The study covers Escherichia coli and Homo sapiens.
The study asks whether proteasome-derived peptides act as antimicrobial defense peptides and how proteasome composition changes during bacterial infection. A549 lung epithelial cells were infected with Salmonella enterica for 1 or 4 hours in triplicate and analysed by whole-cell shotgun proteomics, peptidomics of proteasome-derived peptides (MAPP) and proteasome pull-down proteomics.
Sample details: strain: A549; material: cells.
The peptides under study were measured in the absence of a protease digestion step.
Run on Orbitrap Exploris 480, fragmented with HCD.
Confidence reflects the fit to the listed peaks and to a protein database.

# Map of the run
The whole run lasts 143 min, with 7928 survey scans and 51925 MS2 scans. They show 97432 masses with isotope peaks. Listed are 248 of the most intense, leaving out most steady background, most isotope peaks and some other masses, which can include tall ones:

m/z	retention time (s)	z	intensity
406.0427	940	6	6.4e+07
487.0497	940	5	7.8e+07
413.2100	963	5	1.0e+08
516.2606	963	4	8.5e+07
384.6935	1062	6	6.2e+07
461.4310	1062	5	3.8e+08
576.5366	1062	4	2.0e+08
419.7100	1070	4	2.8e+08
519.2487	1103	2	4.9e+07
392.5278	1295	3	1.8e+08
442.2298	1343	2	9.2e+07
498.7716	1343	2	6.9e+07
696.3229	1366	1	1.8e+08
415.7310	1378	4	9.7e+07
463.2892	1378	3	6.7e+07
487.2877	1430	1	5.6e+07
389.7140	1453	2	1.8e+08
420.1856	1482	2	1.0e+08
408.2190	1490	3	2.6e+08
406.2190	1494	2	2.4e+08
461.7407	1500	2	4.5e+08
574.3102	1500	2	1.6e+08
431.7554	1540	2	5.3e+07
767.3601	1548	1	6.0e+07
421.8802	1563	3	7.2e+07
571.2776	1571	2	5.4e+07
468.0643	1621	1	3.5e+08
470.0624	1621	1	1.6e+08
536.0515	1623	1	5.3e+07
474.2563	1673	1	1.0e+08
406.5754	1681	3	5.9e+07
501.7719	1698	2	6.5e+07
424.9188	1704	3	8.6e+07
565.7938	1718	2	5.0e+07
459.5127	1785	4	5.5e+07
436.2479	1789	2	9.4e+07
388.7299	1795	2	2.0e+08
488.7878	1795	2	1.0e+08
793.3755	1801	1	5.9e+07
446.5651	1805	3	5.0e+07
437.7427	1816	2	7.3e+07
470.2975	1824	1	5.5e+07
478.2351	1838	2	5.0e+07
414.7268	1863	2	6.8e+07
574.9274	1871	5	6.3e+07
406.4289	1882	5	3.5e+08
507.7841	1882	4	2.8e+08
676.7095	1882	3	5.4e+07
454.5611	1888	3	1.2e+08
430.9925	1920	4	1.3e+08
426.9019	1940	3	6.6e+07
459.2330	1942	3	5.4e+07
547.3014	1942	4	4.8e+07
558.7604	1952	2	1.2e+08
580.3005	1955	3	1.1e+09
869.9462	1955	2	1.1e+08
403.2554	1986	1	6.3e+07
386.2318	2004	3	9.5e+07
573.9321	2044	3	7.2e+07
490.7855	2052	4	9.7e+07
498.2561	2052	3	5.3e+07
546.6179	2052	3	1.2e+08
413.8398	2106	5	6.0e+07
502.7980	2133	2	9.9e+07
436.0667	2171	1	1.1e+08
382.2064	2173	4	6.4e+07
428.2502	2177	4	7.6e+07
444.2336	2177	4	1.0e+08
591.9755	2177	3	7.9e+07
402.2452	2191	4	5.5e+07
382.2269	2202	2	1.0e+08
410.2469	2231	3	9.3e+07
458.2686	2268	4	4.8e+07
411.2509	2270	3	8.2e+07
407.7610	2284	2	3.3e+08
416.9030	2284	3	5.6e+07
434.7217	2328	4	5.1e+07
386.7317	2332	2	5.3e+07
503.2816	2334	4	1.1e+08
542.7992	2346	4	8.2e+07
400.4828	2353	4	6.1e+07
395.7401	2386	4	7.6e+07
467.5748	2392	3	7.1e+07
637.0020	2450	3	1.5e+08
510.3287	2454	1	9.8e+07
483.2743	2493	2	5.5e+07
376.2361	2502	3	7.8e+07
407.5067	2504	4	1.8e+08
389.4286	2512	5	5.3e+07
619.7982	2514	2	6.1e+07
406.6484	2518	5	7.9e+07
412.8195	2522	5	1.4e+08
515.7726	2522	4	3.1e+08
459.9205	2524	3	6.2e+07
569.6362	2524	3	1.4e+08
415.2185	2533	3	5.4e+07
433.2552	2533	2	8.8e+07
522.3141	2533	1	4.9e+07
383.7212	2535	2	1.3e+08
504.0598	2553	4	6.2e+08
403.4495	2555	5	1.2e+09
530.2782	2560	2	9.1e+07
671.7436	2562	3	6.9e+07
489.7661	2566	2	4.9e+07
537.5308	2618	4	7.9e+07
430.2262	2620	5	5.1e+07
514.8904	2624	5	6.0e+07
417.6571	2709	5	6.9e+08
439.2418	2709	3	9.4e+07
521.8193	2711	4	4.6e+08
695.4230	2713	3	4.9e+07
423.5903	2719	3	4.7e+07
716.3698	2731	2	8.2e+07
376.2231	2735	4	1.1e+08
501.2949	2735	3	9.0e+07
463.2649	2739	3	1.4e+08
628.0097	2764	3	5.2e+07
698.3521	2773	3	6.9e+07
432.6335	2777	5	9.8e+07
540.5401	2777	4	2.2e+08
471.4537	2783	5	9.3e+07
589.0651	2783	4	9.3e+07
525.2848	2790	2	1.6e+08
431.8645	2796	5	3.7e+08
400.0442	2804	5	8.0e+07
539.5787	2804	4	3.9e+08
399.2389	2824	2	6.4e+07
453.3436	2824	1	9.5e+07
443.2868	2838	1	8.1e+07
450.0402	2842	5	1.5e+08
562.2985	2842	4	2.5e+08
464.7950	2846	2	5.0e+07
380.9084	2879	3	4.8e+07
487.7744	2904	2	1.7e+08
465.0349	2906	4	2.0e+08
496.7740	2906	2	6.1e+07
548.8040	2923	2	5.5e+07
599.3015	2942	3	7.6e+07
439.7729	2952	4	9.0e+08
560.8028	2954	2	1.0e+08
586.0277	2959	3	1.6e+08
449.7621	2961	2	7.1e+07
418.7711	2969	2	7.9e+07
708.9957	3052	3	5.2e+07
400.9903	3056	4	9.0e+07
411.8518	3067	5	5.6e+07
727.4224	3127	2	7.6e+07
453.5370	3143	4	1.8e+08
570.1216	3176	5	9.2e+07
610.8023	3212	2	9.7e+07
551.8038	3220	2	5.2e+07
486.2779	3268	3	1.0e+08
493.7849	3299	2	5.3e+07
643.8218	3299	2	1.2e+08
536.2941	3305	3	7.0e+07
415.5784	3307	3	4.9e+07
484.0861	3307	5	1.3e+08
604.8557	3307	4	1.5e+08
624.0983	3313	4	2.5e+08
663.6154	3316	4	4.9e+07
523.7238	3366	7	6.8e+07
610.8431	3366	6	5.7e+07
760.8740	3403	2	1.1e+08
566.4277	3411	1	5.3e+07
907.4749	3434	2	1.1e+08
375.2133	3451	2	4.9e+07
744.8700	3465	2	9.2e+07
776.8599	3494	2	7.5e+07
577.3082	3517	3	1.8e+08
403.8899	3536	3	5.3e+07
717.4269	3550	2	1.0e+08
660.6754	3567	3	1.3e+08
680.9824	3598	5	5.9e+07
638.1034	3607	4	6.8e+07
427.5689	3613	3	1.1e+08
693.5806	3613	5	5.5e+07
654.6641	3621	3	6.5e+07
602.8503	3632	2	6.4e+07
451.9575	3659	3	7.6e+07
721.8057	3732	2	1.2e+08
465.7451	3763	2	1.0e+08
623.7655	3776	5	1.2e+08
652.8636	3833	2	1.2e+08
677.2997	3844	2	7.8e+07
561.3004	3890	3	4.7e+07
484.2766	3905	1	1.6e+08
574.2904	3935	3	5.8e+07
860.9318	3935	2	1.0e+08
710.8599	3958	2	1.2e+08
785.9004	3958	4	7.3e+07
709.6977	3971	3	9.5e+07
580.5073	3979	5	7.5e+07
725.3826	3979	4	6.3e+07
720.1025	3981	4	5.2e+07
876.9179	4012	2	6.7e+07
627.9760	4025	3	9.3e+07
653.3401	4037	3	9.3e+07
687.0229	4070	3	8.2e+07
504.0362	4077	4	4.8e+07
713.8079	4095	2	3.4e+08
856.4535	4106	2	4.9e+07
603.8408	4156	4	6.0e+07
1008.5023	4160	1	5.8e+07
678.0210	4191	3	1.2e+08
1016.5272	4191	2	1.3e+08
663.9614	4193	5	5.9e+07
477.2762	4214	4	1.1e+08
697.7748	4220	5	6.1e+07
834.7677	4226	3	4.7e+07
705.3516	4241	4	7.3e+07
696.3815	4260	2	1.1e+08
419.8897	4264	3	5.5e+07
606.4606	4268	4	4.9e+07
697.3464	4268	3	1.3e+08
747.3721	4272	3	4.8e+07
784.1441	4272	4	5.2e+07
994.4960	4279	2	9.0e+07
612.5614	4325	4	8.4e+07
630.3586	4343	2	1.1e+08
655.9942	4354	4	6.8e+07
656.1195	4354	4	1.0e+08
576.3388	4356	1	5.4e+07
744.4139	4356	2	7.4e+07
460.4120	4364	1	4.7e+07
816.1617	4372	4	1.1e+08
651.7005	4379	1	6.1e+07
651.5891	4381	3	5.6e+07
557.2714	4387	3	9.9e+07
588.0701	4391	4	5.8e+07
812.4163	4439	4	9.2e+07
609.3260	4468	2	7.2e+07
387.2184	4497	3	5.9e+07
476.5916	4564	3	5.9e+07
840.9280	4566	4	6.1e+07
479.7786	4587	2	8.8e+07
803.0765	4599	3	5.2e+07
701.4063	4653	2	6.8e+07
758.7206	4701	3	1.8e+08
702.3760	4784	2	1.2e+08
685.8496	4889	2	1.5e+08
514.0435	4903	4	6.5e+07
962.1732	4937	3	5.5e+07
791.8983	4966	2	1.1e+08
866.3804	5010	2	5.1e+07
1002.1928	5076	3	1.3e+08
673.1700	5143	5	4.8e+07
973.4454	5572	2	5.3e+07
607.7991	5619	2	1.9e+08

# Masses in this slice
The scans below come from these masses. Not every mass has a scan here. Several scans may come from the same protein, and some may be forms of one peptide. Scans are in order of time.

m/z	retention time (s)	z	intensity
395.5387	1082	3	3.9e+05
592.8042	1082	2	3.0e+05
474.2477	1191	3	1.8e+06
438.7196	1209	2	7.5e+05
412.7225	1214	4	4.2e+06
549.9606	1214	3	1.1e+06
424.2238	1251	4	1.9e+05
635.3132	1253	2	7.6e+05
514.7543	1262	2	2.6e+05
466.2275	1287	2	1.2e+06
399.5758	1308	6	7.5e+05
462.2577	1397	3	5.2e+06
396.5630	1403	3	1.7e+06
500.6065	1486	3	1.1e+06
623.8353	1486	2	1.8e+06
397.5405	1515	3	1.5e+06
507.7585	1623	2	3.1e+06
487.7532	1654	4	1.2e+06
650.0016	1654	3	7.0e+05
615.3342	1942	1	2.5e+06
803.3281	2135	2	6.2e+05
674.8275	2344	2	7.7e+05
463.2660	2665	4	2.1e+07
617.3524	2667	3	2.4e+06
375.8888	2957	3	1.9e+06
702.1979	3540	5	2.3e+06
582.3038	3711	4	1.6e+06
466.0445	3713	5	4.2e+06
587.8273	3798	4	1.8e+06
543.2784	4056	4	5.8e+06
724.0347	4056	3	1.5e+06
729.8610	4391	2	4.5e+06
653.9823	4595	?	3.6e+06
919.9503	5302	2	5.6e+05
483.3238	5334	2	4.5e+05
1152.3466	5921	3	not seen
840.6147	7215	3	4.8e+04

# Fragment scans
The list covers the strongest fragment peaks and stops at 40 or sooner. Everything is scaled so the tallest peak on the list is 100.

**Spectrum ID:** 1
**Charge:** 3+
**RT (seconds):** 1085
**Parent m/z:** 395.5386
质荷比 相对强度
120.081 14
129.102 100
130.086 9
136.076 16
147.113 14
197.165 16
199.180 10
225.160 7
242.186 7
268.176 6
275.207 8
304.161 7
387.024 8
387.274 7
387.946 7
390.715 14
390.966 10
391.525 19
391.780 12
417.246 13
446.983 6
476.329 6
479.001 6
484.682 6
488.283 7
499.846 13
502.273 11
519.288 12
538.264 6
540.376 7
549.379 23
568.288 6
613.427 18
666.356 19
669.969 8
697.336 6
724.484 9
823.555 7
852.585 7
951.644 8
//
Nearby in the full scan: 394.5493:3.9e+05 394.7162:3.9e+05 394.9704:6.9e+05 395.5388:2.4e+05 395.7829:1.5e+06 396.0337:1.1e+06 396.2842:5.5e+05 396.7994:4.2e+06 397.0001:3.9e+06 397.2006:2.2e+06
Proposed sequence: RPEANEALER (90%)
Peak labels: 304.161 [y2], 417.246 [y3], 488.283 [y4], 568.288 [b5], 697.336 [b6]

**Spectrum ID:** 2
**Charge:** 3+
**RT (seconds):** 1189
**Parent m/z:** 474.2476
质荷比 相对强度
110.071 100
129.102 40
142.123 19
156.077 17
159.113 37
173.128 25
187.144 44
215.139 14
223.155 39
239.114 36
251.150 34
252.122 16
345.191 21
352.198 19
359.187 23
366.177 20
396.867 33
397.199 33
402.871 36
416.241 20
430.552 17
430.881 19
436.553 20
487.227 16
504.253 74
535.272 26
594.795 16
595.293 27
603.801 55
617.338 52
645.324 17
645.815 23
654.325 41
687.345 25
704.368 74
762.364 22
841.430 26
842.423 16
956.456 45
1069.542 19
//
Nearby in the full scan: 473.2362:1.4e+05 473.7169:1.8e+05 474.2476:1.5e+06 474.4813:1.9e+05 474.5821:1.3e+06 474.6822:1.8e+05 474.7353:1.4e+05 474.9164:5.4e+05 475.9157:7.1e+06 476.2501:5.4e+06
Proposed sequence: LTHIDHSLSRQN (99%)
Peak labels: 110.071 [Imm-H], 187.144 [a2], 215.139 [b2], 223.155 [HI-28 internal], 239.114 [TH internal], 251.150 [HI internal], 352.198 [b3], 359.187 [b6^2], 366.177 [HID internal], 402.871 [y10^3], 436.553 [y11^3], 487.227 [y4-17], 504.253 [y4], 535.272 [y9^2], 594.795 [y10-18^2], 595.293 [y10-17^2], 603.801 [y10^2], 617.338 [y5], 645.324 [y11-18^2], 645.815 [y11-17^2], 654.325 [y11^2], 687.345 [y6-17], 704.368 [y6], 841.430 [y7], 956.456 [y8], 1069.542 [y9]

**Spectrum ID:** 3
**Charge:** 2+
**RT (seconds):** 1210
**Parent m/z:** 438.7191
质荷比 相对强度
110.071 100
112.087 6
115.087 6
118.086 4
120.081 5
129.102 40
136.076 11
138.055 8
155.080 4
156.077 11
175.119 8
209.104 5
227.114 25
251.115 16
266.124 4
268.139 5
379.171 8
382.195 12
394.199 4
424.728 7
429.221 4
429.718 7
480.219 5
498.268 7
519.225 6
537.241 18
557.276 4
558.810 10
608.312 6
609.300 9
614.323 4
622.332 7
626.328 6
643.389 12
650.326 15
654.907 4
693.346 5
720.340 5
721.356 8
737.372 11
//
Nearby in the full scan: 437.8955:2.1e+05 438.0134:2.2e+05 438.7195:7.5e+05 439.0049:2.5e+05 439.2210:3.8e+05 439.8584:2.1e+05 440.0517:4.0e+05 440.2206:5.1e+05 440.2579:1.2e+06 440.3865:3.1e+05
Proposed sequence: (+42.01)-AHQTGIHA (99%)
Peak labels: 110.071 [Imm-H], 209.104 [y2-18], 227.114 [y2], 251.115 [b2], 266.124 [HQ internal], 379.171 [b3], 382.195 [y7^2], 394.199 [b7^2], 429.718 [prec-18^2], 480.219 [b4], 498.268 [y5], 519.225 [b5-18], 537.241 [b5], 608.312 [y6-18], 609.300 [y6-17], 622.332 [a6], 626.328 [y6], 650.326 [b6]

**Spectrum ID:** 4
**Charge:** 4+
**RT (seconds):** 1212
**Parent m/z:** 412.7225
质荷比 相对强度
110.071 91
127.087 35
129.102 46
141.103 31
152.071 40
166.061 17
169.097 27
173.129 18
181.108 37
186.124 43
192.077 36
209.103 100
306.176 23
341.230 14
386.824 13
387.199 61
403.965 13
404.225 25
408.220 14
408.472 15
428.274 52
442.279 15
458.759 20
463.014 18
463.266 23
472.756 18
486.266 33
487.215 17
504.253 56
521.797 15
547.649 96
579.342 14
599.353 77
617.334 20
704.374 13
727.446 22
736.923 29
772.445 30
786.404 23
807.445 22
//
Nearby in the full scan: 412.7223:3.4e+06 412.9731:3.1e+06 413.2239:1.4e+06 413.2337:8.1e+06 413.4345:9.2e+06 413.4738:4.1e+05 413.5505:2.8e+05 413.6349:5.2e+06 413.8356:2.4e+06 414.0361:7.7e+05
Compared with scan 2, the neutral mass is about 227.14 Da heavier. Shared peaks include scan 2's y4, y5 and y6. Shifted by that mass, divided by the ion's charge: that scan's b2 to 442.279 (b4 here), b3 to 579.342 (b5 here), b6^2 to 472.756 (b8^2 here).
Proposed sequence: RALTHIDHSLSRQN (99%)
Peak labels: 110.071 [Imm-H], 341.230 [b3], 404.225 [b7^2], 408.220 [prec-18^4], 408.472 [prec-17^4], 442.279 [b4], 472.756 [b8^2], 504.253 [y4], 579.342 [b5], 617.334 [y5], 704.374 [y6], 807.445 [b7]

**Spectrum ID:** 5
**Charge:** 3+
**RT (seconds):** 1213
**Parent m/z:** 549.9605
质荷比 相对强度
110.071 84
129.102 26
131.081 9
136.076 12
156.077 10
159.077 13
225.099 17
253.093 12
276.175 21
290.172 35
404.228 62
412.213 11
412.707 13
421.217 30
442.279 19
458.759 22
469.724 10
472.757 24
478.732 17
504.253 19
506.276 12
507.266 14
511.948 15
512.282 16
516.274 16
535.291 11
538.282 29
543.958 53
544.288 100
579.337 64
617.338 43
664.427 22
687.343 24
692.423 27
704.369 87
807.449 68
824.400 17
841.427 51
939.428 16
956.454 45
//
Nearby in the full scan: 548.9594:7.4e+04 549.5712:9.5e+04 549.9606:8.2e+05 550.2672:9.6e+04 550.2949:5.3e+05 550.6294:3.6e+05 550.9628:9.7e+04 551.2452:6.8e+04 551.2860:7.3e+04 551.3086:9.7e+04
Same neutral mass as scan 4, in a different charge state and at about the same time. Recurring here: scan 4's b4, b5, b7, b7^2, b8^2, y4, y5 and y6.
Proposed sequence: RALTHIDHSLSRQN (99%)
Peak labels: 110.071 [Imm-H], 225.099 [HS internal], 253.093 [DH internal], 290.172 [b5^2], 404.228 [b7^2], 412.213 [y7-18^2], 412.707 [y7-17^2], 421.217 [y7^2], 442.279 [b4], 469.724 [y8-18^2], 472.757 [b8^2], 478.732 [y8^2], 504.253 [y4], 507.266 [b9-18^2], 516.274 [b9^2], 543.958 [prec-18^3], 544.288 [prec-17^3], 579.337 [b5], 617.338 [y5], 664.427 [a6], 687.343 [y6-17], 692.423 [b6], 704.369 [y6], 807.449 [b7], 824.400 [y7-17], 841.427 [y7], 939.428 [y8-17], 956.454 [y8]

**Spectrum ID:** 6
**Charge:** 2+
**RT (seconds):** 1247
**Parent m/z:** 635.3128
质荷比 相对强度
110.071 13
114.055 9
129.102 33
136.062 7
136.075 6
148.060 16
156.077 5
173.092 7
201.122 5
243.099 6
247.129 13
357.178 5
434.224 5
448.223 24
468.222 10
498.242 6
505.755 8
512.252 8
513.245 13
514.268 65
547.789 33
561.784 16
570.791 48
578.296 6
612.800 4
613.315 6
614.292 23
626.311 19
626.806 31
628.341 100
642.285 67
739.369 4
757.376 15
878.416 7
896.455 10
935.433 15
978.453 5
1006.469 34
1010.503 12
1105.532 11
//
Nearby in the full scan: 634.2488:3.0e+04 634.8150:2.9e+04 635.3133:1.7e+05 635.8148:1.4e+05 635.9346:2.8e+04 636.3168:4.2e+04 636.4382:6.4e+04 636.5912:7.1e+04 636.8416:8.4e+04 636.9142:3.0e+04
Proposed sequence: (+42.01)-AENREPRGAVE (99%)
Peak labels: 114.055 [b1], 148.060 [y1], 243.099 [b2], 247.129 [y2], 357.178 [y4-18], 448.223 [b7^2], 468.222 [b8-17^2], 505.755 [y9-17^2], 512.252 [b9^2], 513.245 [b4], 514.268 [y9^2], 561.784 [b10^2], 614.292 [a5], 626.311 [prec-18^2], 628.341 [y6], 642.285 [b5], 739.369 [y7-18], 757.376 [y7], 878.416 [b7-17], 896.455 [y8-17], 935.433 [b8-17], 1006.469 [b9-17], 1010.503 [y9-17], 1105.532 [b10-17]

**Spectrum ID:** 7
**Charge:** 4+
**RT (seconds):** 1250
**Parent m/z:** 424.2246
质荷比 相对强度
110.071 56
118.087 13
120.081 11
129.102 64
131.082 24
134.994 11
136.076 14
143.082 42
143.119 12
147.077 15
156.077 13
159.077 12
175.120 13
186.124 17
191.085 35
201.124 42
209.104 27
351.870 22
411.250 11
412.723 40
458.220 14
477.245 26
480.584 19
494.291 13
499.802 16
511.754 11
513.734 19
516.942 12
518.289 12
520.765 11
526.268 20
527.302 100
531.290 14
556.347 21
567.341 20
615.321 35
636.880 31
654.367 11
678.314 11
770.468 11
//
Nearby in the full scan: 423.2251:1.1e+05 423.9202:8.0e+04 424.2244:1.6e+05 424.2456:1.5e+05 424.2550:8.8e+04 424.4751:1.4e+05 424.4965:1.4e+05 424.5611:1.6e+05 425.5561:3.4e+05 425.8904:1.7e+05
Proposed sequence: RAPRDLDESSGVRHV (99%)
Peak labels: 110.071 [Imm-H], 118.087 [y1], 411.250 [y3], 412.723 [b7^2], 477.245 [b8^2], 480.584 [b13^3], 511.754 [b9-18^2], 520.765 [b9^2], 526.268 [b14^3], 567.341 [y5], 654.367 [y6]

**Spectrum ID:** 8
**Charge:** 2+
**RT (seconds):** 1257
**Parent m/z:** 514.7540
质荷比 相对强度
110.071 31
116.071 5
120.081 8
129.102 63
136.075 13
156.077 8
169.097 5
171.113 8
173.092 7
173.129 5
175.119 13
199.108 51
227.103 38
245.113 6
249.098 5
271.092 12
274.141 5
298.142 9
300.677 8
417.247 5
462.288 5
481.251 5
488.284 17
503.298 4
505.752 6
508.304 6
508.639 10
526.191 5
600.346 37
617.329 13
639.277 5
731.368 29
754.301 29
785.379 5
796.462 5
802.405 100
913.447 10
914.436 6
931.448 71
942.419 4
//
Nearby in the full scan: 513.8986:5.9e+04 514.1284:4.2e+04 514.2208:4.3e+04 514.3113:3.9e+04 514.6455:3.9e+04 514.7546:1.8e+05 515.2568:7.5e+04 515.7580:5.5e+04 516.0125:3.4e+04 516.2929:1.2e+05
Proposed sequence: PEANEALER (99%)
Peak labels: 175.119 [y1], 199.108 [a2], 227.103 [b2], 298.142 [b3], 417.247 [y3], 488.284 [y4], 505.752 [prec-18^2], 617.329 [y5], 731.368 [y6], 785.379 [y7-17], 802.405 [y7], 913.447 [y8-18], 931.448 [y8]

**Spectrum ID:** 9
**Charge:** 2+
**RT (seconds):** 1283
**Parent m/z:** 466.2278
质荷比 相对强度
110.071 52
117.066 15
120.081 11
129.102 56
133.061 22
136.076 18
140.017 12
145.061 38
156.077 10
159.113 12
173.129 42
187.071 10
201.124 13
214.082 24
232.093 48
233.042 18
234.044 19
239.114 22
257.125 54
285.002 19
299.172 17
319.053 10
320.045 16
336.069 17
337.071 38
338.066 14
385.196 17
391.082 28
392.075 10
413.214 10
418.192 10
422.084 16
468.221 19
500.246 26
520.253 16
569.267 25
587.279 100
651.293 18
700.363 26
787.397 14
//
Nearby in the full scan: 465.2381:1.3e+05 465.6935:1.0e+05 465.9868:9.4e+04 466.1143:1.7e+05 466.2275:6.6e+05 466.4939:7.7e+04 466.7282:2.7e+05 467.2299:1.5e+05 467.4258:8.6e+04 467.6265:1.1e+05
Proposed sequence: SGSLSLSHGS (98%)
Peak labels: 110.071 [Imm-H], 117.066 [a2], 145.061 [b2], 214.082 [b3-18], 232.093 [b3], 385.196 [b8^2], 500.246 [y5], 569.267 [y6-18], 587.279 [y6], 700.363 [y7], 787.397 [y8]

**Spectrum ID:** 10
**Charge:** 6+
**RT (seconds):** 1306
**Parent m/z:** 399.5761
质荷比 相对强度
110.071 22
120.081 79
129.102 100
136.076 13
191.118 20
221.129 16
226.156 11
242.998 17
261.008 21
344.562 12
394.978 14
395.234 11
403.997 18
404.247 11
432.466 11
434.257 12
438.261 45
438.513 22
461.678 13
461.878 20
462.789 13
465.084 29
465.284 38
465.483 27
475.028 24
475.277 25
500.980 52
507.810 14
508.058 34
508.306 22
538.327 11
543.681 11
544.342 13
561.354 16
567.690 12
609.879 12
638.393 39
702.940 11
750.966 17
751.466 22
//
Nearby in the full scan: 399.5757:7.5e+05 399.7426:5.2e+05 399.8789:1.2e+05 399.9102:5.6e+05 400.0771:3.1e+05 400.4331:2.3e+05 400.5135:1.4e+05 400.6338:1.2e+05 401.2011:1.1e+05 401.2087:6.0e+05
Proposed sequence: AFKQAFAKPKGPGGKRGHKRLI (60%)
Peak labels: 110.071 [Imm-H], 120.081 [Imm-F], 191.118 [a2], 500.980 [y14^3], 543.681 [y15^3], 561.354 [y10^2], 609.879 [y11^2], 638.393 [y12^2], 750.966 [y14^2], 751.466 [y14^2 13C]

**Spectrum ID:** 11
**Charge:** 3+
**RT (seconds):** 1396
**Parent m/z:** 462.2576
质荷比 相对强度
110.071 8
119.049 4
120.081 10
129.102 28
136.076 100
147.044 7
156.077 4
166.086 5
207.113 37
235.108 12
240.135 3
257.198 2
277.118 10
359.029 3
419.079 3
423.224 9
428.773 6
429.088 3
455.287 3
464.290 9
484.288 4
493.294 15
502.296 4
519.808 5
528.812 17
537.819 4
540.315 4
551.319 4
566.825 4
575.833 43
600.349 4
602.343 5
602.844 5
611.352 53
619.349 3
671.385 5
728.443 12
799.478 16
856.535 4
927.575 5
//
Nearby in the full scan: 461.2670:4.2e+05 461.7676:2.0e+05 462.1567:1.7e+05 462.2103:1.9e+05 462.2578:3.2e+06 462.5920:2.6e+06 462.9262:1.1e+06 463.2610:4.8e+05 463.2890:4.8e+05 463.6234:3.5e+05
Proposed sequence: YAATRATVKKEF (99%)
Peak labels: 120.081 [Imm-F], 136.076 [Imm-Y], 166.086 [y1], 207.113 [a2], 235.108 [b2], 257.198 [KK internal], 277.118 [y2-18], 423.224 [y3], 540.315 [y9^2], 551.319 [y4], 566.825 [y10-18^2], 575.833 [y10^2], 602.343 [y11-18^2], 602.844 [y11-17^2], 611.352 [y11^2]

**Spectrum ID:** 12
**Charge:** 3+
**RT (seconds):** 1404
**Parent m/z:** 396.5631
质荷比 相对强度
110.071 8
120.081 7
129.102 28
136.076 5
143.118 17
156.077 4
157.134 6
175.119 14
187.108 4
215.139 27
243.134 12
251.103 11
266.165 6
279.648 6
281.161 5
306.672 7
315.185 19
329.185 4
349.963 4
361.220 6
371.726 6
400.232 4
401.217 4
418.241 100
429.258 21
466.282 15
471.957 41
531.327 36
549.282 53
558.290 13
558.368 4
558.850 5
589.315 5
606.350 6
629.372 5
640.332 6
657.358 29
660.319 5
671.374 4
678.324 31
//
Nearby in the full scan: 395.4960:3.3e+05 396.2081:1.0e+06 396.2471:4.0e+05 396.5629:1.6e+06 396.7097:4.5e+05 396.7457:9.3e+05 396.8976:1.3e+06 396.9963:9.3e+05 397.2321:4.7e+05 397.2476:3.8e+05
Proposed sequence: KKGEDVLGSVR (99%)
Peak labels: 129.102 [b2^2], 175.119 [y1], 187.108 [SV internal], 266.165 [y5^2], 279.648 [b5^2], 329.185 [b6^2], 361.220 [y3], 400.232 [y4-18], 401.217 [y4-17], 418.241 [y4], 531.327 [y5], 558.290 [b5], 640.332 [b6-17], 657.358 [b6]

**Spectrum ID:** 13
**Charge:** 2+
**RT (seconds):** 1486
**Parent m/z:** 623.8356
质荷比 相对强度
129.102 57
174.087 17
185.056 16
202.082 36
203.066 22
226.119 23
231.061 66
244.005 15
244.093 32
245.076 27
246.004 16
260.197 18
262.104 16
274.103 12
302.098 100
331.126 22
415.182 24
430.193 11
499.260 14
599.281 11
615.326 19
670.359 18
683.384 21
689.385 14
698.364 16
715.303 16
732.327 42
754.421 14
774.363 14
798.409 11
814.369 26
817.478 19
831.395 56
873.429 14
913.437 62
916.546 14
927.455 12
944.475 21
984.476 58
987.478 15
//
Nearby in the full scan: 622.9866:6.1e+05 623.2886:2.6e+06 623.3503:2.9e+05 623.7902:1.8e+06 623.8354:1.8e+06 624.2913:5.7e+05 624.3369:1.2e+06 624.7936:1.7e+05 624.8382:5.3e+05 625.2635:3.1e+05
Proposed sequence: NSEVKTDVNKI (99%)
Peak labels: 174.087 [a2], 185.056 [b2-17], 202.082 [b2], 260.197 [y2], 331.126 [b3], 430.193 [b4], 615.326 [prec-17^2], 689.385 [y6], 774.363 [b7], 817.478 [y7], 873.429 [b8], 916.546 [y8], 987.478 [b9]
Apparently also in the isolation window: DDALVRQDAQD (2+), giving 231.061 [b2], 262.104 [y2], 302.098 [b3], 415.182 [b4], 732.327 [y6], 798.409 [b7], 831.395 [y7], 913.437 [b8], 944.475 [y8], 984.476 [b9]

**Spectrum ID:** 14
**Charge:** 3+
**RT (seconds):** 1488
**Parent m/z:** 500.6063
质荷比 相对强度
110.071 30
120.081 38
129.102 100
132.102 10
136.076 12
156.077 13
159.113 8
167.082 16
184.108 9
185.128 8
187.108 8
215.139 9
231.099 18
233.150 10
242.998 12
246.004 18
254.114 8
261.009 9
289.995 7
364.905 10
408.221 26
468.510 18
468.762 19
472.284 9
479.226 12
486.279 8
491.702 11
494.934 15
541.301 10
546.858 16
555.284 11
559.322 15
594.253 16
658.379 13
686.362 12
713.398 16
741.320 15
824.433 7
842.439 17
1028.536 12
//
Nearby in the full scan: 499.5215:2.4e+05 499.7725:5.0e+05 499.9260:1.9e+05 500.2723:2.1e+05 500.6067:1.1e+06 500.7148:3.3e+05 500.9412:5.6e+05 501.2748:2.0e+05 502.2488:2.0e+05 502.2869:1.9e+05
Proposed sequence: KTEISVESKHQTL (99%)
Peak labels: 110.071 [Imm-H], 132.102 [y1], 215.139 [y2-18], 233.150 [y2], 472.284 [b4], 494.934 [prec-17^3], 541.301 [b5-18], 658.379 [b6], 686.362 [y12^2], 713.398 [y6], 824.433 [y7-18], 842.439 [y7], 1028.536 [y9]

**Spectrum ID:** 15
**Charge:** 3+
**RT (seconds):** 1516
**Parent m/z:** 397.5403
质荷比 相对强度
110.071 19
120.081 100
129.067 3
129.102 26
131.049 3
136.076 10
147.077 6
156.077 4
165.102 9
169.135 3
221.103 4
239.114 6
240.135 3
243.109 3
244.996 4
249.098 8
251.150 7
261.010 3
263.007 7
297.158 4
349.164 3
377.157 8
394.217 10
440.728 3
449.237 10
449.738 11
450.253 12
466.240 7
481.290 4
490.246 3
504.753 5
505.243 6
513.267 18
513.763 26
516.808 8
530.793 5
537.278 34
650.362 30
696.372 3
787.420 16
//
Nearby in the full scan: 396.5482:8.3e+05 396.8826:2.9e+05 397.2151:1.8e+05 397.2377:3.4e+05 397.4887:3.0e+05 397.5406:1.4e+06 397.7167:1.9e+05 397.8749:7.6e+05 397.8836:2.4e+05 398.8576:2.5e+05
Proposed sequence: FQQHLARYQ (99%)
Peak labels: 110.071 [Imm-H], 120.081 [Imm-F], 129.067 [y1-18], 136.076 [Imm-Y], 147.077 [y1], 251.150 [HL internal], 394.217 [y6^2], 466.240 [y3], 513.763 [b8-18^2], 537.278 [y4], 650.362 [y5], 787.420 [y6]

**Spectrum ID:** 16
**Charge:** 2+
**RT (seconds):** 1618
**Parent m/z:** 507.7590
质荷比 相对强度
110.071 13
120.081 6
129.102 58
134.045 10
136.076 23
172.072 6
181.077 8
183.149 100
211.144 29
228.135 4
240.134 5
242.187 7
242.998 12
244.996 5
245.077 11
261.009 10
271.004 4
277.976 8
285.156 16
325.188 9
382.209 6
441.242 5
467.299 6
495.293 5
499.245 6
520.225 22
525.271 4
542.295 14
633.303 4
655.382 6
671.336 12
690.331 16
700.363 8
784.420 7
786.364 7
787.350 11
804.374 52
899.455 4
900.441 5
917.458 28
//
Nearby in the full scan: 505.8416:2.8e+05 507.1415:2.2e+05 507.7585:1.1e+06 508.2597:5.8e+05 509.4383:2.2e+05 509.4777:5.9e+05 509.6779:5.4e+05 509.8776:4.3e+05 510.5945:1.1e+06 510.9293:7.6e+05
Proposed sequence: PLNGLKEED (99%)
Peak labels: 134.045 [y1], 172.072 [NG internal], 183.149 [a2], 211.144 [b2], 228.135 [LN internal], 242.187 [LK internal], 245.077 [y2-18], 285.156 [LNG internal], 325.188 [b3], 382.209 [b4], 441.242 [b8^2], 467.299 [a5], 495.293 [b5], 499.245 [prec-17^2], 520.225 [y4], 690.331 [y6], 786.364 [y7-18], 787.350 [y7-17], 804.374 [y7], 899.455 [y8-18], 917.458 [y8]

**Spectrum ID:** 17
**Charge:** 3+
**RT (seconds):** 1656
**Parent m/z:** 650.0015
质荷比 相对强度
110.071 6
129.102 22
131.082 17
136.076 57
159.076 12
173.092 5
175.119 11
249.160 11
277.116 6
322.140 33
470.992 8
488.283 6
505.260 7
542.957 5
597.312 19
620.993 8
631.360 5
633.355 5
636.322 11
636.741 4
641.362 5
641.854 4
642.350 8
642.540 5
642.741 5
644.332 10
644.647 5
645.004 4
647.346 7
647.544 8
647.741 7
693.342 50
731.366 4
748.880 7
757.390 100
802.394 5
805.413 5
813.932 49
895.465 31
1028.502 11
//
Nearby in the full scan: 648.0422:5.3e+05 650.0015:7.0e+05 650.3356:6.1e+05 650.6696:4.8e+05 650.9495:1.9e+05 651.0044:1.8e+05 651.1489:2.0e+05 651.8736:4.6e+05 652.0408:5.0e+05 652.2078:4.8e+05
Compared with scan 8, this peptide measures about 919.49 Da heavier. Recurring here: scan 8's y1, y4 and y6.
Proposed sequence: SAYIKNSRPEANEALER (99%)
Peak labels: 131.082 [a2], 136.076 [Imm-Y], 159.076 [b2], 175.119 [y1], 322.140 [b3], 488.283 [y4], 542.957 [y14^3], 597.312 [y15^3], 620.993 [y16^3], 636.322 [y11^2], 644.332 [prec-17^3], 693.342 [y12^2], 731.366 [y6], 748.880 [y13-17^2], 757.390 [y13^2], 805.413 [y14-17^2], 813.932 [y14^2], 895.465 [y15^2], 1028.502 [y9]

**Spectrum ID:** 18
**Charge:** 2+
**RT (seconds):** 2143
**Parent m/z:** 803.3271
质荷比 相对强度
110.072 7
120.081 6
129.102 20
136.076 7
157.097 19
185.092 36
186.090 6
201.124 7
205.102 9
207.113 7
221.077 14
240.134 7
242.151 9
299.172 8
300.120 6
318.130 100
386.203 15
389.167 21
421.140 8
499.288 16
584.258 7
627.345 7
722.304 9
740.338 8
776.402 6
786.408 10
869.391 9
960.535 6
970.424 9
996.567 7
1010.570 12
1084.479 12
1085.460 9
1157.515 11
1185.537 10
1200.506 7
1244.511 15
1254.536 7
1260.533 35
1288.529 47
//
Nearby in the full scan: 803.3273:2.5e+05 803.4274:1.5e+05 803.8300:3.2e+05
Proposed sequence: AYSRDEFTNTCPSD (99%)
Peak labels: 120.081 [Imm-F], 136.076 [Imm-Y], 157.097 [PS-28 internal], 185.092 [PS internal], 207.113 [a2], 221.077 [y2], 300.120 [y3-18], 318.130 [y3], 421.140 [y4], 584.258 [b10-18^2], 722.304 [b6], 869.391 [b7], 970.424 [b8], 1084.479 [b9], 1185.537 [b10], 1260.533 [a11], 1288.529 [b11]

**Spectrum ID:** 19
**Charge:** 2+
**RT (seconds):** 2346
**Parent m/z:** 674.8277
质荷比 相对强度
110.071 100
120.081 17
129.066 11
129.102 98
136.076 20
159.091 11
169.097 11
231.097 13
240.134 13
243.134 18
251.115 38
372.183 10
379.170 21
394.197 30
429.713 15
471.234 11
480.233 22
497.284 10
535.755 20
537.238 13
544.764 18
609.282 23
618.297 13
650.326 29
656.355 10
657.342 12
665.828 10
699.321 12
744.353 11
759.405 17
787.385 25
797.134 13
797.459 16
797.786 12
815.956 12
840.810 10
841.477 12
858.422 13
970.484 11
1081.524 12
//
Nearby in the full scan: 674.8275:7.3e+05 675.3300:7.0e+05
Against scan 3, this peptide measures about 472.22 Da heavier. The peaks in common include scan 3's b2, b3, b5, b6 and b7^2. Moved by the same mass, divided by the ion's charge: scan 3's y2 to 699.321 (y6 here), y5 to 970.484 (y9 here), y7^2 to 618.297 (y11^2 here).
Proposed sequence: (+42.01)-AHQTGIHATEEL (99%)
Peak labels: 110.071 [Imm-H], 231.097 [TE internal], 243.134 [y2-18], 251.115 [b2], 372.183 [y3-18], 379.170 [b3], 394.197 [b7^2], 429.713 [b8^2], 471.234 [b9-18^2], 480.233 [b9^2], 535.755 [b10-18^2], 537.238 [b5], 544.764 [b10^2], 609.282 [b11^2], 618.297 [y11^2], 650.326 [b6], 665.828 [prec-18^2], 699.321 [y6], 787.385 [b7], 858.422 [b8], 970.484 [y9], 1081.524 [y10-17]

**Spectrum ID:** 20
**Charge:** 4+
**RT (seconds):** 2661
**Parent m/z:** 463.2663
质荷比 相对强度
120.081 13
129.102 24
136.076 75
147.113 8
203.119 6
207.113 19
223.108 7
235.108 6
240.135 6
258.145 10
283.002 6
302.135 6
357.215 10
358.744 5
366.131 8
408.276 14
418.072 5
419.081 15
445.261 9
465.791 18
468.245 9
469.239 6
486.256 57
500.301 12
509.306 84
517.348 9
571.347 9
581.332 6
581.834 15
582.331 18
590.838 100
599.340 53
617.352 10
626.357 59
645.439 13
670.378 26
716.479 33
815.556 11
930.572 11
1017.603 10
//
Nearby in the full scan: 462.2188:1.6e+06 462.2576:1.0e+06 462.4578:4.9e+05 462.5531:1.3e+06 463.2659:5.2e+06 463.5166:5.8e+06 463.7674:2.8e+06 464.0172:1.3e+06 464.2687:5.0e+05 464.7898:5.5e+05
Proposed sequence: KEVEIAYSDVAKRLTK (99%)
Peak labels: 129.102 [y1-18], 136.076 [Imm-Y], 147.113 [y1], 207.113 [AY-28 internal], 235.108 [AY internal], 240.135 [b2-18], 258.145 [b2], 302.135 [SDV internal], 357.215 [b3], 358.744 [y6^2], 366.131 [YSD internal], 408.276 [y7^2], 465.791 [y8^2], 468.245 [b4-18], 486.256 [b4], 500.301 [y9-18^2], 509.306 [y9^2], 517.348 [y4], 571.347 [a5], 581.332 [b5-18], 581.834 [y10-18^2], 582.331 [y10-17^2], 590.838 [y10^2], 599.340 [b5], 617.352 [y11-18^2], 626.357 [y11^2], 645.439 [y5], 670.378 [b6], 716.479 [y6], 930.572 [y8], 1017.603 [y9]

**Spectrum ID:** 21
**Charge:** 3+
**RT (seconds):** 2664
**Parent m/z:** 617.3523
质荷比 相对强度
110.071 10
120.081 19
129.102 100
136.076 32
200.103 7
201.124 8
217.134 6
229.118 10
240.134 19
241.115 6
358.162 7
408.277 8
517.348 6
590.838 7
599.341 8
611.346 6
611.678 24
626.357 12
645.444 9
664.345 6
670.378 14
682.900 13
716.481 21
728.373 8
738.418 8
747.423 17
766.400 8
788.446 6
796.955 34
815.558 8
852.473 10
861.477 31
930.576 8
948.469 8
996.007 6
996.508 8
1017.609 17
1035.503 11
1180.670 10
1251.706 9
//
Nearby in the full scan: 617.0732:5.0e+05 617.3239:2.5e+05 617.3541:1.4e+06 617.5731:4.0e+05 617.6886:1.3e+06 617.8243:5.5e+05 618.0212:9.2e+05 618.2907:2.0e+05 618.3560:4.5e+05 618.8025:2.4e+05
The same neutral mass as scan 20, in a different charge state and at about the same time. Recurring here: that scan's y4, y5, y6, y7^2, y8, y9, y10^2 and y11^2.
Proposed sequence: KEVEIAYSDVAKRLTK (99%)
Peak labels: 129.102 [y1-18], 136.076 [Imm-Y], 201.124 [EV-28 internal], 229.118 [EV internal], 240.134 [b2-18], 358.162 [EVE internal], 408.277 [y7^2], 517.348 [y4], 590.838 [y10^2], 599.341 [b5], 611.346 [prec-18^3], 611.678 [prec-17^3], 626.357 [y11^2], 645.444 [y5], 670.378 [b6], 682.900 [y12^2], 716.481 [y6], 738.418 [y13-18^2], 747.423 [y13^2], 788.446 [y14-17^2], 796.955 [y14^2], 852.473 [b15^2], 861.477 [y15^2], 930.576 [y8], 1017.609 [y9], 1035.503 [b9], 1180.670 [y10], 1251.706 [y11]

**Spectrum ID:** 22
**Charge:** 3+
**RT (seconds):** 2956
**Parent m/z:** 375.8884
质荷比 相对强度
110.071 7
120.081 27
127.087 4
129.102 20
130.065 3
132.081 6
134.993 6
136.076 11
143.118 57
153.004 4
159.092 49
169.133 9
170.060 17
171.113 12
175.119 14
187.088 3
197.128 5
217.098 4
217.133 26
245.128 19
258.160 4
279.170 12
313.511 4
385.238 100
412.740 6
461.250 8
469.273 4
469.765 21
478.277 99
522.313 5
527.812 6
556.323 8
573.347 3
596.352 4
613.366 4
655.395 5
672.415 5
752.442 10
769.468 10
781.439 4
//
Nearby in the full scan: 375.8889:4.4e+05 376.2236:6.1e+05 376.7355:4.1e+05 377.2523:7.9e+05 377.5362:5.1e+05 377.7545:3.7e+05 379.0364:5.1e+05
Proposed sequence: AVWPVLRER (99%)
Peak labels: 143.118 [a2], 159.092 [Imm-W], 169.133 [PV-28 internal], 171.113 [b2], 175.119 [y1], 197.128 [PV internal], 385.238 [y6^2], 469.273 [y7-18^2], 469.765 [y7-17^2], 478.277 [y7^2], 527.812 [y8^2], 556.323 [y4-17], 573.347 [y4], 655.395 [y5-17], 672.415 [y5], 752.442 [y6-17], 769.468 [y6]

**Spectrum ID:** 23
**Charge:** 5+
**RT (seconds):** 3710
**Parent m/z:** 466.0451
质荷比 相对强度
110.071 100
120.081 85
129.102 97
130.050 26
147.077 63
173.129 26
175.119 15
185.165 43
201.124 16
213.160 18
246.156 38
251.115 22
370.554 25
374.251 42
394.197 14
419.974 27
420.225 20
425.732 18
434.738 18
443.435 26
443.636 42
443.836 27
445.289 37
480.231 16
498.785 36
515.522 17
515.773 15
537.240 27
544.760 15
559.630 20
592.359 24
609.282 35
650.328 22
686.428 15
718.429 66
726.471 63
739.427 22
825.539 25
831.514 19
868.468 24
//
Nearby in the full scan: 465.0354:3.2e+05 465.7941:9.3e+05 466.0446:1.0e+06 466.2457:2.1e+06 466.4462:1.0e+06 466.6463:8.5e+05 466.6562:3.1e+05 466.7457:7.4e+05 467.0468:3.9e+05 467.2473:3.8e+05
Relative to scan 19, the neutral mass is about 977.55 Da heavier. The peaks in common include that scan's b2, b5, b6, b7^2, b10^2 and b11^2.
Proposed sequence: (+42.01)-AHQTGIHATEELKEFFAKAR (99%)
Peak labels: 110.071 [Imm-H], 120.081 [Imm-F], 175.119 [y1], 246.156 [y2], 251.115 [b2], 370.554 [y9^3], 374.251 [y3], 394.197 [b7^2], 425.732 [y7-18^2], 434.738 [y7^2], 443.435 [y19^5], 443.636 [y19^5 13C], 443.836 [y19^5 13C2], 445.289 [y4], 498.785 [y8^2], 537.240 [b5], 544.760 [b10^2], 559.630 [y14^3], 592.359 [y5], 609.282 [b11^2], 650.328 [b6], 739.427 [y6], 868.468 [y7]

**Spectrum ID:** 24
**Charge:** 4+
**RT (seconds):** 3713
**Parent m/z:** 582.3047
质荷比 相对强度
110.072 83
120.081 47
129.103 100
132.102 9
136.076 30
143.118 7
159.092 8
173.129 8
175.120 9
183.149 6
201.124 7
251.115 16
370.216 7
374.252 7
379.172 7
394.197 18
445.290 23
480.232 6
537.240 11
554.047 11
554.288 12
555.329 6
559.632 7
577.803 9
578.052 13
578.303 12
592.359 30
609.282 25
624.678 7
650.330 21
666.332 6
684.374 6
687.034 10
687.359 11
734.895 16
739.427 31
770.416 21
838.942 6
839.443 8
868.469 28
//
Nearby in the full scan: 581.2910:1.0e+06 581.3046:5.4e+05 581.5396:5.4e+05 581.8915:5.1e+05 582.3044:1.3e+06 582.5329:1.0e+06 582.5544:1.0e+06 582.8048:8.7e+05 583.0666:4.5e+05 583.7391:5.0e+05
Same neutral mass as scan 23, in a different charge state and at about the same time. Shared peaks include scan 23's b11^2, y1, y3, y4, y5, y6, y7 and y14^3.
Proposed sequence: (+42.01)-AHQTGIHATEELKEFFAKAR (99%)
Peak labels: 110.072 [Imm-H], 120.081 [Imm-F], 175.120 [y1], 251.115 [b2], 370.216 [y6^2], 374.252 [y3], 379.172 [b3], 394.197 [b7^2], 445.290 [y4], 537.240 [b5], 554.047 [y19^4], 555.329 [y9^2], 559.632 [y14^3], 577.803 [prec-18^4], 578.052 [prec-17^4], 578.303 [prec-17^4 13C], 592.359 [y5], 609.282 [b11^2], 650.330 [b6], 684.374 [y11^2], 734.895 [y12^2], 739.427 [y6], 770.416 [y13^2], 838.942 [y14^2], 839.443 [y14^2 13C], 868.469 [y7]

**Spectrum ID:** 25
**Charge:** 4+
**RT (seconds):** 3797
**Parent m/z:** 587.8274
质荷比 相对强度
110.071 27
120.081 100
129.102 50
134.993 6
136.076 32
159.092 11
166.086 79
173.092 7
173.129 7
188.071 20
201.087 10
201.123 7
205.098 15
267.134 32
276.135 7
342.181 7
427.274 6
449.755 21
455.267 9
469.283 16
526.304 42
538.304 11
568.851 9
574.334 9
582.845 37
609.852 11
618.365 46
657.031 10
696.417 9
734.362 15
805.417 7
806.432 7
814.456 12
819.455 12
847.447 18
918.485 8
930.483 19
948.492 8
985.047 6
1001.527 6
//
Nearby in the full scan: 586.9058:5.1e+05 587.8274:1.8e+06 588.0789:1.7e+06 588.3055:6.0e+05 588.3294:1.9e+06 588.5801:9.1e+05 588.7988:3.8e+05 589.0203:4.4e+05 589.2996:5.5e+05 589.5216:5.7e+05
Proposed sequence: KRKPADLQNLAPGTHPPFITF (90%)
Peak labels: 110.071 [Imm-H], 120.081 [Imm-F], 166.086 [y1], 267.134 [y2], 342.181 [PPF internal], 455.267 [PPFI internal], 469.283 [b8^2], 526.304 [b9^2], 574.334 [b10-17^2], 582.845 [b10^2], 609.852 [b11-17^2], 618.365 [b11^2], 657.031 [b18^3], 696.417 [b6], 814.456 [b15^2], 985.047 [b18^2]

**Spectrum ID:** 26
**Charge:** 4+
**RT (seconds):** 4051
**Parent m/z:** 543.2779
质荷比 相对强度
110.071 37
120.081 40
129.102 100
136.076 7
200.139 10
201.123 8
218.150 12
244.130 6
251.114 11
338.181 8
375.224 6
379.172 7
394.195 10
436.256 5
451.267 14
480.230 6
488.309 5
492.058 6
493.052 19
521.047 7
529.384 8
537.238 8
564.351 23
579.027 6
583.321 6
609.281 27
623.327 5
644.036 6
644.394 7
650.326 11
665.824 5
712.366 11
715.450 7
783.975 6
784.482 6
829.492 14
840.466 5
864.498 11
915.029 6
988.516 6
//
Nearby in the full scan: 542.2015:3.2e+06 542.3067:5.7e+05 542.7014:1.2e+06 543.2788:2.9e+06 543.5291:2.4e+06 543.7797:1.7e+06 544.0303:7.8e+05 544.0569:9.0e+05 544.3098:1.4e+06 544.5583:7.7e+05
Relative to scan 23, this peptide measures about 156.11 Da lighter. Shared peaks include scan 23's b2, b5, b6, b7^2 and b11^2. Shifted by that mass: that scan's y3 to 218.150 (y2 here), y5 to 436.256 (y4 here), y6 to 583.321 (y5 here), y7 to 712.366 (y6 here).
Proposed sequence: (+42.01)-AHQTGIHATEELKEFFAKA (99%)
Peak labels: 110.071 [Imm-H], 120.081 [Imm-F], 200.139 [y2-18], 201.123 [y2-17], 218.150 [y2], 251.114 [b2], 379.172 [b3], 394.195 [b7^2], 436.256 [y4], 537.238 [b5], 583.321 [y5], 609.281 [b11^2], 650.326 [b6], 665.824 [b12^2], 712.366 [y6], 840.466 [y7]
Apparently also in the isolation window: SGVTTSLRFPGQLNADLRKL (4+), giving 244.130 [b3], 529.384 [y4], 715.450 [y6], 829.492 [y7]

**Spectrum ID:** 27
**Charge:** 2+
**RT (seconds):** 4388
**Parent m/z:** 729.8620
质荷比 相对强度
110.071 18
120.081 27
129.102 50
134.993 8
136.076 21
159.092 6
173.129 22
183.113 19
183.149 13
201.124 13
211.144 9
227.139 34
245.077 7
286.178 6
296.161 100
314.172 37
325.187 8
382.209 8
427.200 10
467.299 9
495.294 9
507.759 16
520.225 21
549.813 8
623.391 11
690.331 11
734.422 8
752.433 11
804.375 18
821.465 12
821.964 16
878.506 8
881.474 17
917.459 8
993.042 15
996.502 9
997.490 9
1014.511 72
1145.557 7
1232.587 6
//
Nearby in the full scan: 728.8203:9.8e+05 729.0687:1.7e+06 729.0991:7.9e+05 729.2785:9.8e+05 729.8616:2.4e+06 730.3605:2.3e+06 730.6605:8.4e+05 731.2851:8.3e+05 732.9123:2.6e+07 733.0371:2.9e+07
Compared with scan 16, the neutral mass is about 444.21 Da heavier. The peaks in common include scan 16's y4, y6, y7 and y8.
Proposed sequence: (+42.01)-ALSMPLNGLKEED (99%)
Peak labels: 173.129 [LS-28 internal], 183.113 [LS-18 internal], 183.149 [PL-28 internal], 201.124 [LS internal], 211.144 [PL internal], 227.139 [b2], 245.077 [y2-18], 286.178 [a3], 296.161 [b3-18], 314.172 [b3], 325.187 [PLN internal], 382.209 [PLNG internal], 427.200 [b4-18], 495.294 [PLNGL internal], 507.759 [y9^2], 520.225 [y4], 623.391 [PLNGLK internal], 690.331 [y6], 804.375 [y7], 917.459 [y8], 996.502 [y9-18], 997.490 [y9-17], 1014.511 [y9], 1145.557 [y10], 1232.587 [y11]

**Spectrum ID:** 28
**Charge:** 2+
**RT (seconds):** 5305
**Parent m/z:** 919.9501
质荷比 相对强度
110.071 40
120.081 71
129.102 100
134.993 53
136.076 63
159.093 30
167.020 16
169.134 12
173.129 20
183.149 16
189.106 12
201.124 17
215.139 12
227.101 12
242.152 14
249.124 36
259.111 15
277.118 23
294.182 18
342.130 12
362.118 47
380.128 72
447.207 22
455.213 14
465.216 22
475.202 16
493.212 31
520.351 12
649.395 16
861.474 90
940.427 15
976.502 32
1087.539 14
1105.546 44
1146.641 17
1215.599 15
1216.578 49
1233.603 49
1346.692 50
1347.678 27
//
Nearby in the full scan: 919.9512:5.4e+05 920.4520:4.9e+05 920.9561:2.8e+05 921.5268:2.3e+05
Proposed sequence: EFCIIQEDPDELLFK (99%)
Peak labels: 120.081 [Imm-F], 129.102 [y1-18], 242.152 [IQ internal], 249.124 [a2], 259.111 [b2-18], 277.118 [b2], 294.182 [y2], 342.130 [EDP internal], 362.118 [b3-18], 380.128 [b3], 455.213 [PDEL internal], 465.216 [a4], 475.202 [b4-18], 493.212 [b4], 520.351 [y4], 649.395 [y5], 861.474 [y7], 976.502 [y8], 1087.539 [y9-18], 1105.546 [y9], 1215.599 [y10-18], 1216.578 [y10-17], 1233.603 [y10], 1346.692 [y11]

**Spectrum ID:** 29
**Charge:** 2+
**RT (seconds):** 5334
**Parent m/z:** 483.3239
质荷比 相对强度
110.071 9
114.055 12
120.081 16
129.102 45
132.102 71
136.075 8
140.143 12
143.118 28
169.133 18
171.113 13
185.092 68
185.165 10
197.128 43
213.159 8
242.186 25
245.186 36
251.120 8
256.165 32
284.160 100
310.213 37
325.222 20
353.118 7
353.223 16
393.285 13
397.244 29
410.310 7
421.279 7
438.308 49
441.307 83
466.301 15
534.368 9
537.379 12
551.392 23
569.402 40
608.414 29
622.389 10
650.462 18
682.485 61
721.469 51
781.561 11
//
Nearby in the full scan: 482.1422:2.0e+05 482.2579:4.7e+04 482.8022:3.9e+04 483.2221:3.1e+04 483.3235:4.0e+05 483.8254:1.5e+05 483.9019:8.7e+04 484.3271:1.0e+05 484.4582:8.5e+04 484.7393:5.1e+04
Proposed sequence: (+42.01)-AAVLKPVLL (99%)
Peak labels: 114.055 [b1], 132.102 [y1], 143.118 [AV-28 internal], 169.133 [PV-28 internal], 171.113 [AV internal], 185.092 [b2], 185.165 [VL-28 internal], 197.128 [PV internal], 213.159 [VL internal], 242.186 [LK internal], 245.186 [y2], 256.165 [a3], 284.160 [b3], 310.213 [PVL internal], 325.222 [KPV internal], 397.244 [b4], 438.308 [VLKP internal], 441.307 [y4], 569.402 [y5], 622.389 [b6], 682.485 [y6], 781.561 [y7]

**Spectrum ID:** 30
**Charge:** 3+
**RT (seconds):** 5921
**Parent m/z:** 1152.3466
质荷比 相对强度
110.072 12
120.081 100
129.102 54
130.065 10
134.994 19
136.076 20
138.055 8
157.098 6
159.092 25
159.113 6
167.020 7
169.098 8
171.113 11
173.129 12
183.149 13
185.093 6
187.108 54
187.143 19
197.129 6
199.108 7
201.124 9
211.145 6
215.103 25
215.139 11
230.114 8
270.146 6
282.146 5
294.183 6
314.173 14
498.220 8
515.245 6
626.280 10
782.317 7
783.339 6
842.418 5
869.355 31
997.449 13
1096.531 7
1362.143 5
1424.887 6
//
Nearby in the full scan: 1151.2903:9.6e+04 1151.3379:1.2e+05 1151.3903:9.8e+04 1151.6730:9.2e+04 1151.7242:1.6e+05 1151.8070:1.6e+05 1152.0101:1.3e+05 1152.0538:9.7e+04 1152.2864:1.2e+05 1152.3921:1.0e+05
Proposed sequence: unassigned

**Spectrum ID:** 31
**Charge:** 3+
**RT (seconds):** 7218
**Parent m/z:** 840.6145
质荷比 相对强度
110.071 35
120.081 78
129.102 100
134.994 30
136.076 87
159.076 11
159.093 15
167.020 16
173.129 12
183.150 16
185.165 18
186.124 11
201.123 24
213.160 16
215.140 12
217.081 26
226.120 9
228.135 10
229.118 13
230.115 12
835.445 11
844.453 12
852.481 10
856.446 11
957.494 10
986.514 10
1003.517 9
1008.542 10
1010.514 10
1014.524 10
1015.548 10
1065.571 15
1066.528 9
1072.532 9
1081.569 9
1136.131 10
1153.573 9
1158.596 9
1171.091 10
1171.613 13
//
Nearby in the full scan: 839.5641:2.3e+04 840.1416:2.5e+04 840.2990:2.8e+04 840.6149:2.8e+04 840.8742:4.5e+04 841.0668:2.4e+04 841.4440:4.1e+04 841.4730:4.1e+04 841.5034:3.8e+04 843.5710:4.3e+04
Proposed sequence: none found

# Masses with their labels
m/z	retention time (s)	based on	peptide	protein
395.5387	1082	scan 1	RPEANEALER	CLIC4
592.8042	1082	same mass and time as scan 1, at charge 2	RPEANEALER	CLIC4
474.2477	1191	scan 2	LTHIDHSLSRQN	MARS1
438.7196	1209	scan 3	(+42.01)-AHQTGIHA	TWF2
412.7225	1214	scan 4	RALTHIDHSLSRQN	MARS1
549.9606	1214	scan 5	RALTHIDHSLSRQN	MARS1
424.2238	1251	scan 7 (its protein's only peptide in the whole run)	RAPRDLDESSGVRHV	KCMF1 (rests on one peptide)
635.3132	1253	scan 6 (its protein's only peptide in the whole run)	(+42.01)-AENREPRGAVE	POP7 (rests on one peptide)
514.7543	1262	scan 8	PEANEALER	CLIC4
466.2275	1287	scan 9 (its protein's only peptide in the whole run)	SGSLSLSHGS	ARHGEF10 (rests on one peptide)
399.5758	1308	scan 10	AFKQAFAKPKGPGGKRGHKRLI (uncertain)	TWF2, if the peptide is right
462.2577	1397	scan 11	YAATRATVKKEF	TWF2
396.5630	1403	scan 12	KKGEDVLGSVR	MARS1
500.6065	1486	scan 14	KTEISVESKHQTL	TWF2
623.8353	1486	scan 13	NSEVKTDVNKI	CLIC4
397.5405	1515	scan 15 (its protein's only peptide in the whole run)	FQQHLARYQ	VCPIP1 (rests on one peptide)
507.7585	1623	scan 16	PLNGLKEED	CLIC4
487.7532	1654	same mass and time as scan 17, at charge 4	SAYIKNSRPEANEALER	CLIC4
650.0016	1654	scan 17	SAYIKNSRPEANEALER	CLIC4
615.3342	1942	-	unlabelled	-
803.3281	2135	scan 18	AYSRDEFTNTCPSD	CLIC4
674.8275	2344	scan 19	(+42.01)-AHQTGIHATEEL	TWF2
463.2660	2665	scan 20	KEVEIAYSDVAKRLTK	CLIC4
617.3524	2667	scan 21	KEVEIAYSDVAKRLTK	CLIC4
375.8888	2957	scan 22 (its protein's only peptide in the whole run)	AVWPVLRER	AFG2B (rests on one peptide)
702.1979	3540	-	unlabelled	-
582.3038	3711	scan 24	(+42.01)-AHQTGIHATEELKEFFAKAR	TWF2
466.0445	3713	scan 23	(+42.01)-AHQTGIHATEELKEFFAKAR	TWF2
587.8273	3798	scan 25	KRKPADLQNLAPGTHPPFITF	CLIC4
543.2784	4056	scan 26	(+42.01)-AHQTGIHATEELKEFFAKA	TWF2
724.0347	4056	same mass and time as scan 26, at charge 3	(+42.01)-AHQTGIHATEELKEFFAKA	TWF2
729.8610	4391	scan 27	(+42.01)-ALSMPLNGLKEED	CLIC4
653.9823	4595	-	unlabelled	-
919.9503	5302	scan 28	EFCIIQEDPDELLFK	PDCD2L
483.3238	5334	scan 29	(+42.01)-AAVLKPVLL	PDCD2L
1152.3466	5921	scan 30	unlabelled	-
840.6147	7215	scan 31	unlabelled	-

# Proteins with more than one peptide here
- Scans 1, 8, 13, 16, 17, 18, 20, 21, 25 and 27: 9 peptides of Chloride intracellular channel protein 4 (CLIC4, Q9Y696). These scans cover residues 2-14, 60-91, 126-142 and 224-253 of its 253 residues.
- Scans 2, 4, 5 and 12: 3 peptides of Methionine--tRNA ligase, cytoplasmic (MARS1, P56192). These scans cover residues 108-132 of its 900 residues.
- Scans 3, 11, 14, 19, 23, 24 and 26: 6 peptides of Twinfilin-2 (TWF2, Q6IBS0). These scans cover residues 2-21, 101-112 and 163-175 of its 349 residues. Scan 10 may belong here too.
- Scans 28 and 29: 2 peptides of Programmed cell death protein 2-like (PDCD2L, Q9BRP1). These scans cover residues 2-10 and 344-358 of its 358 residues.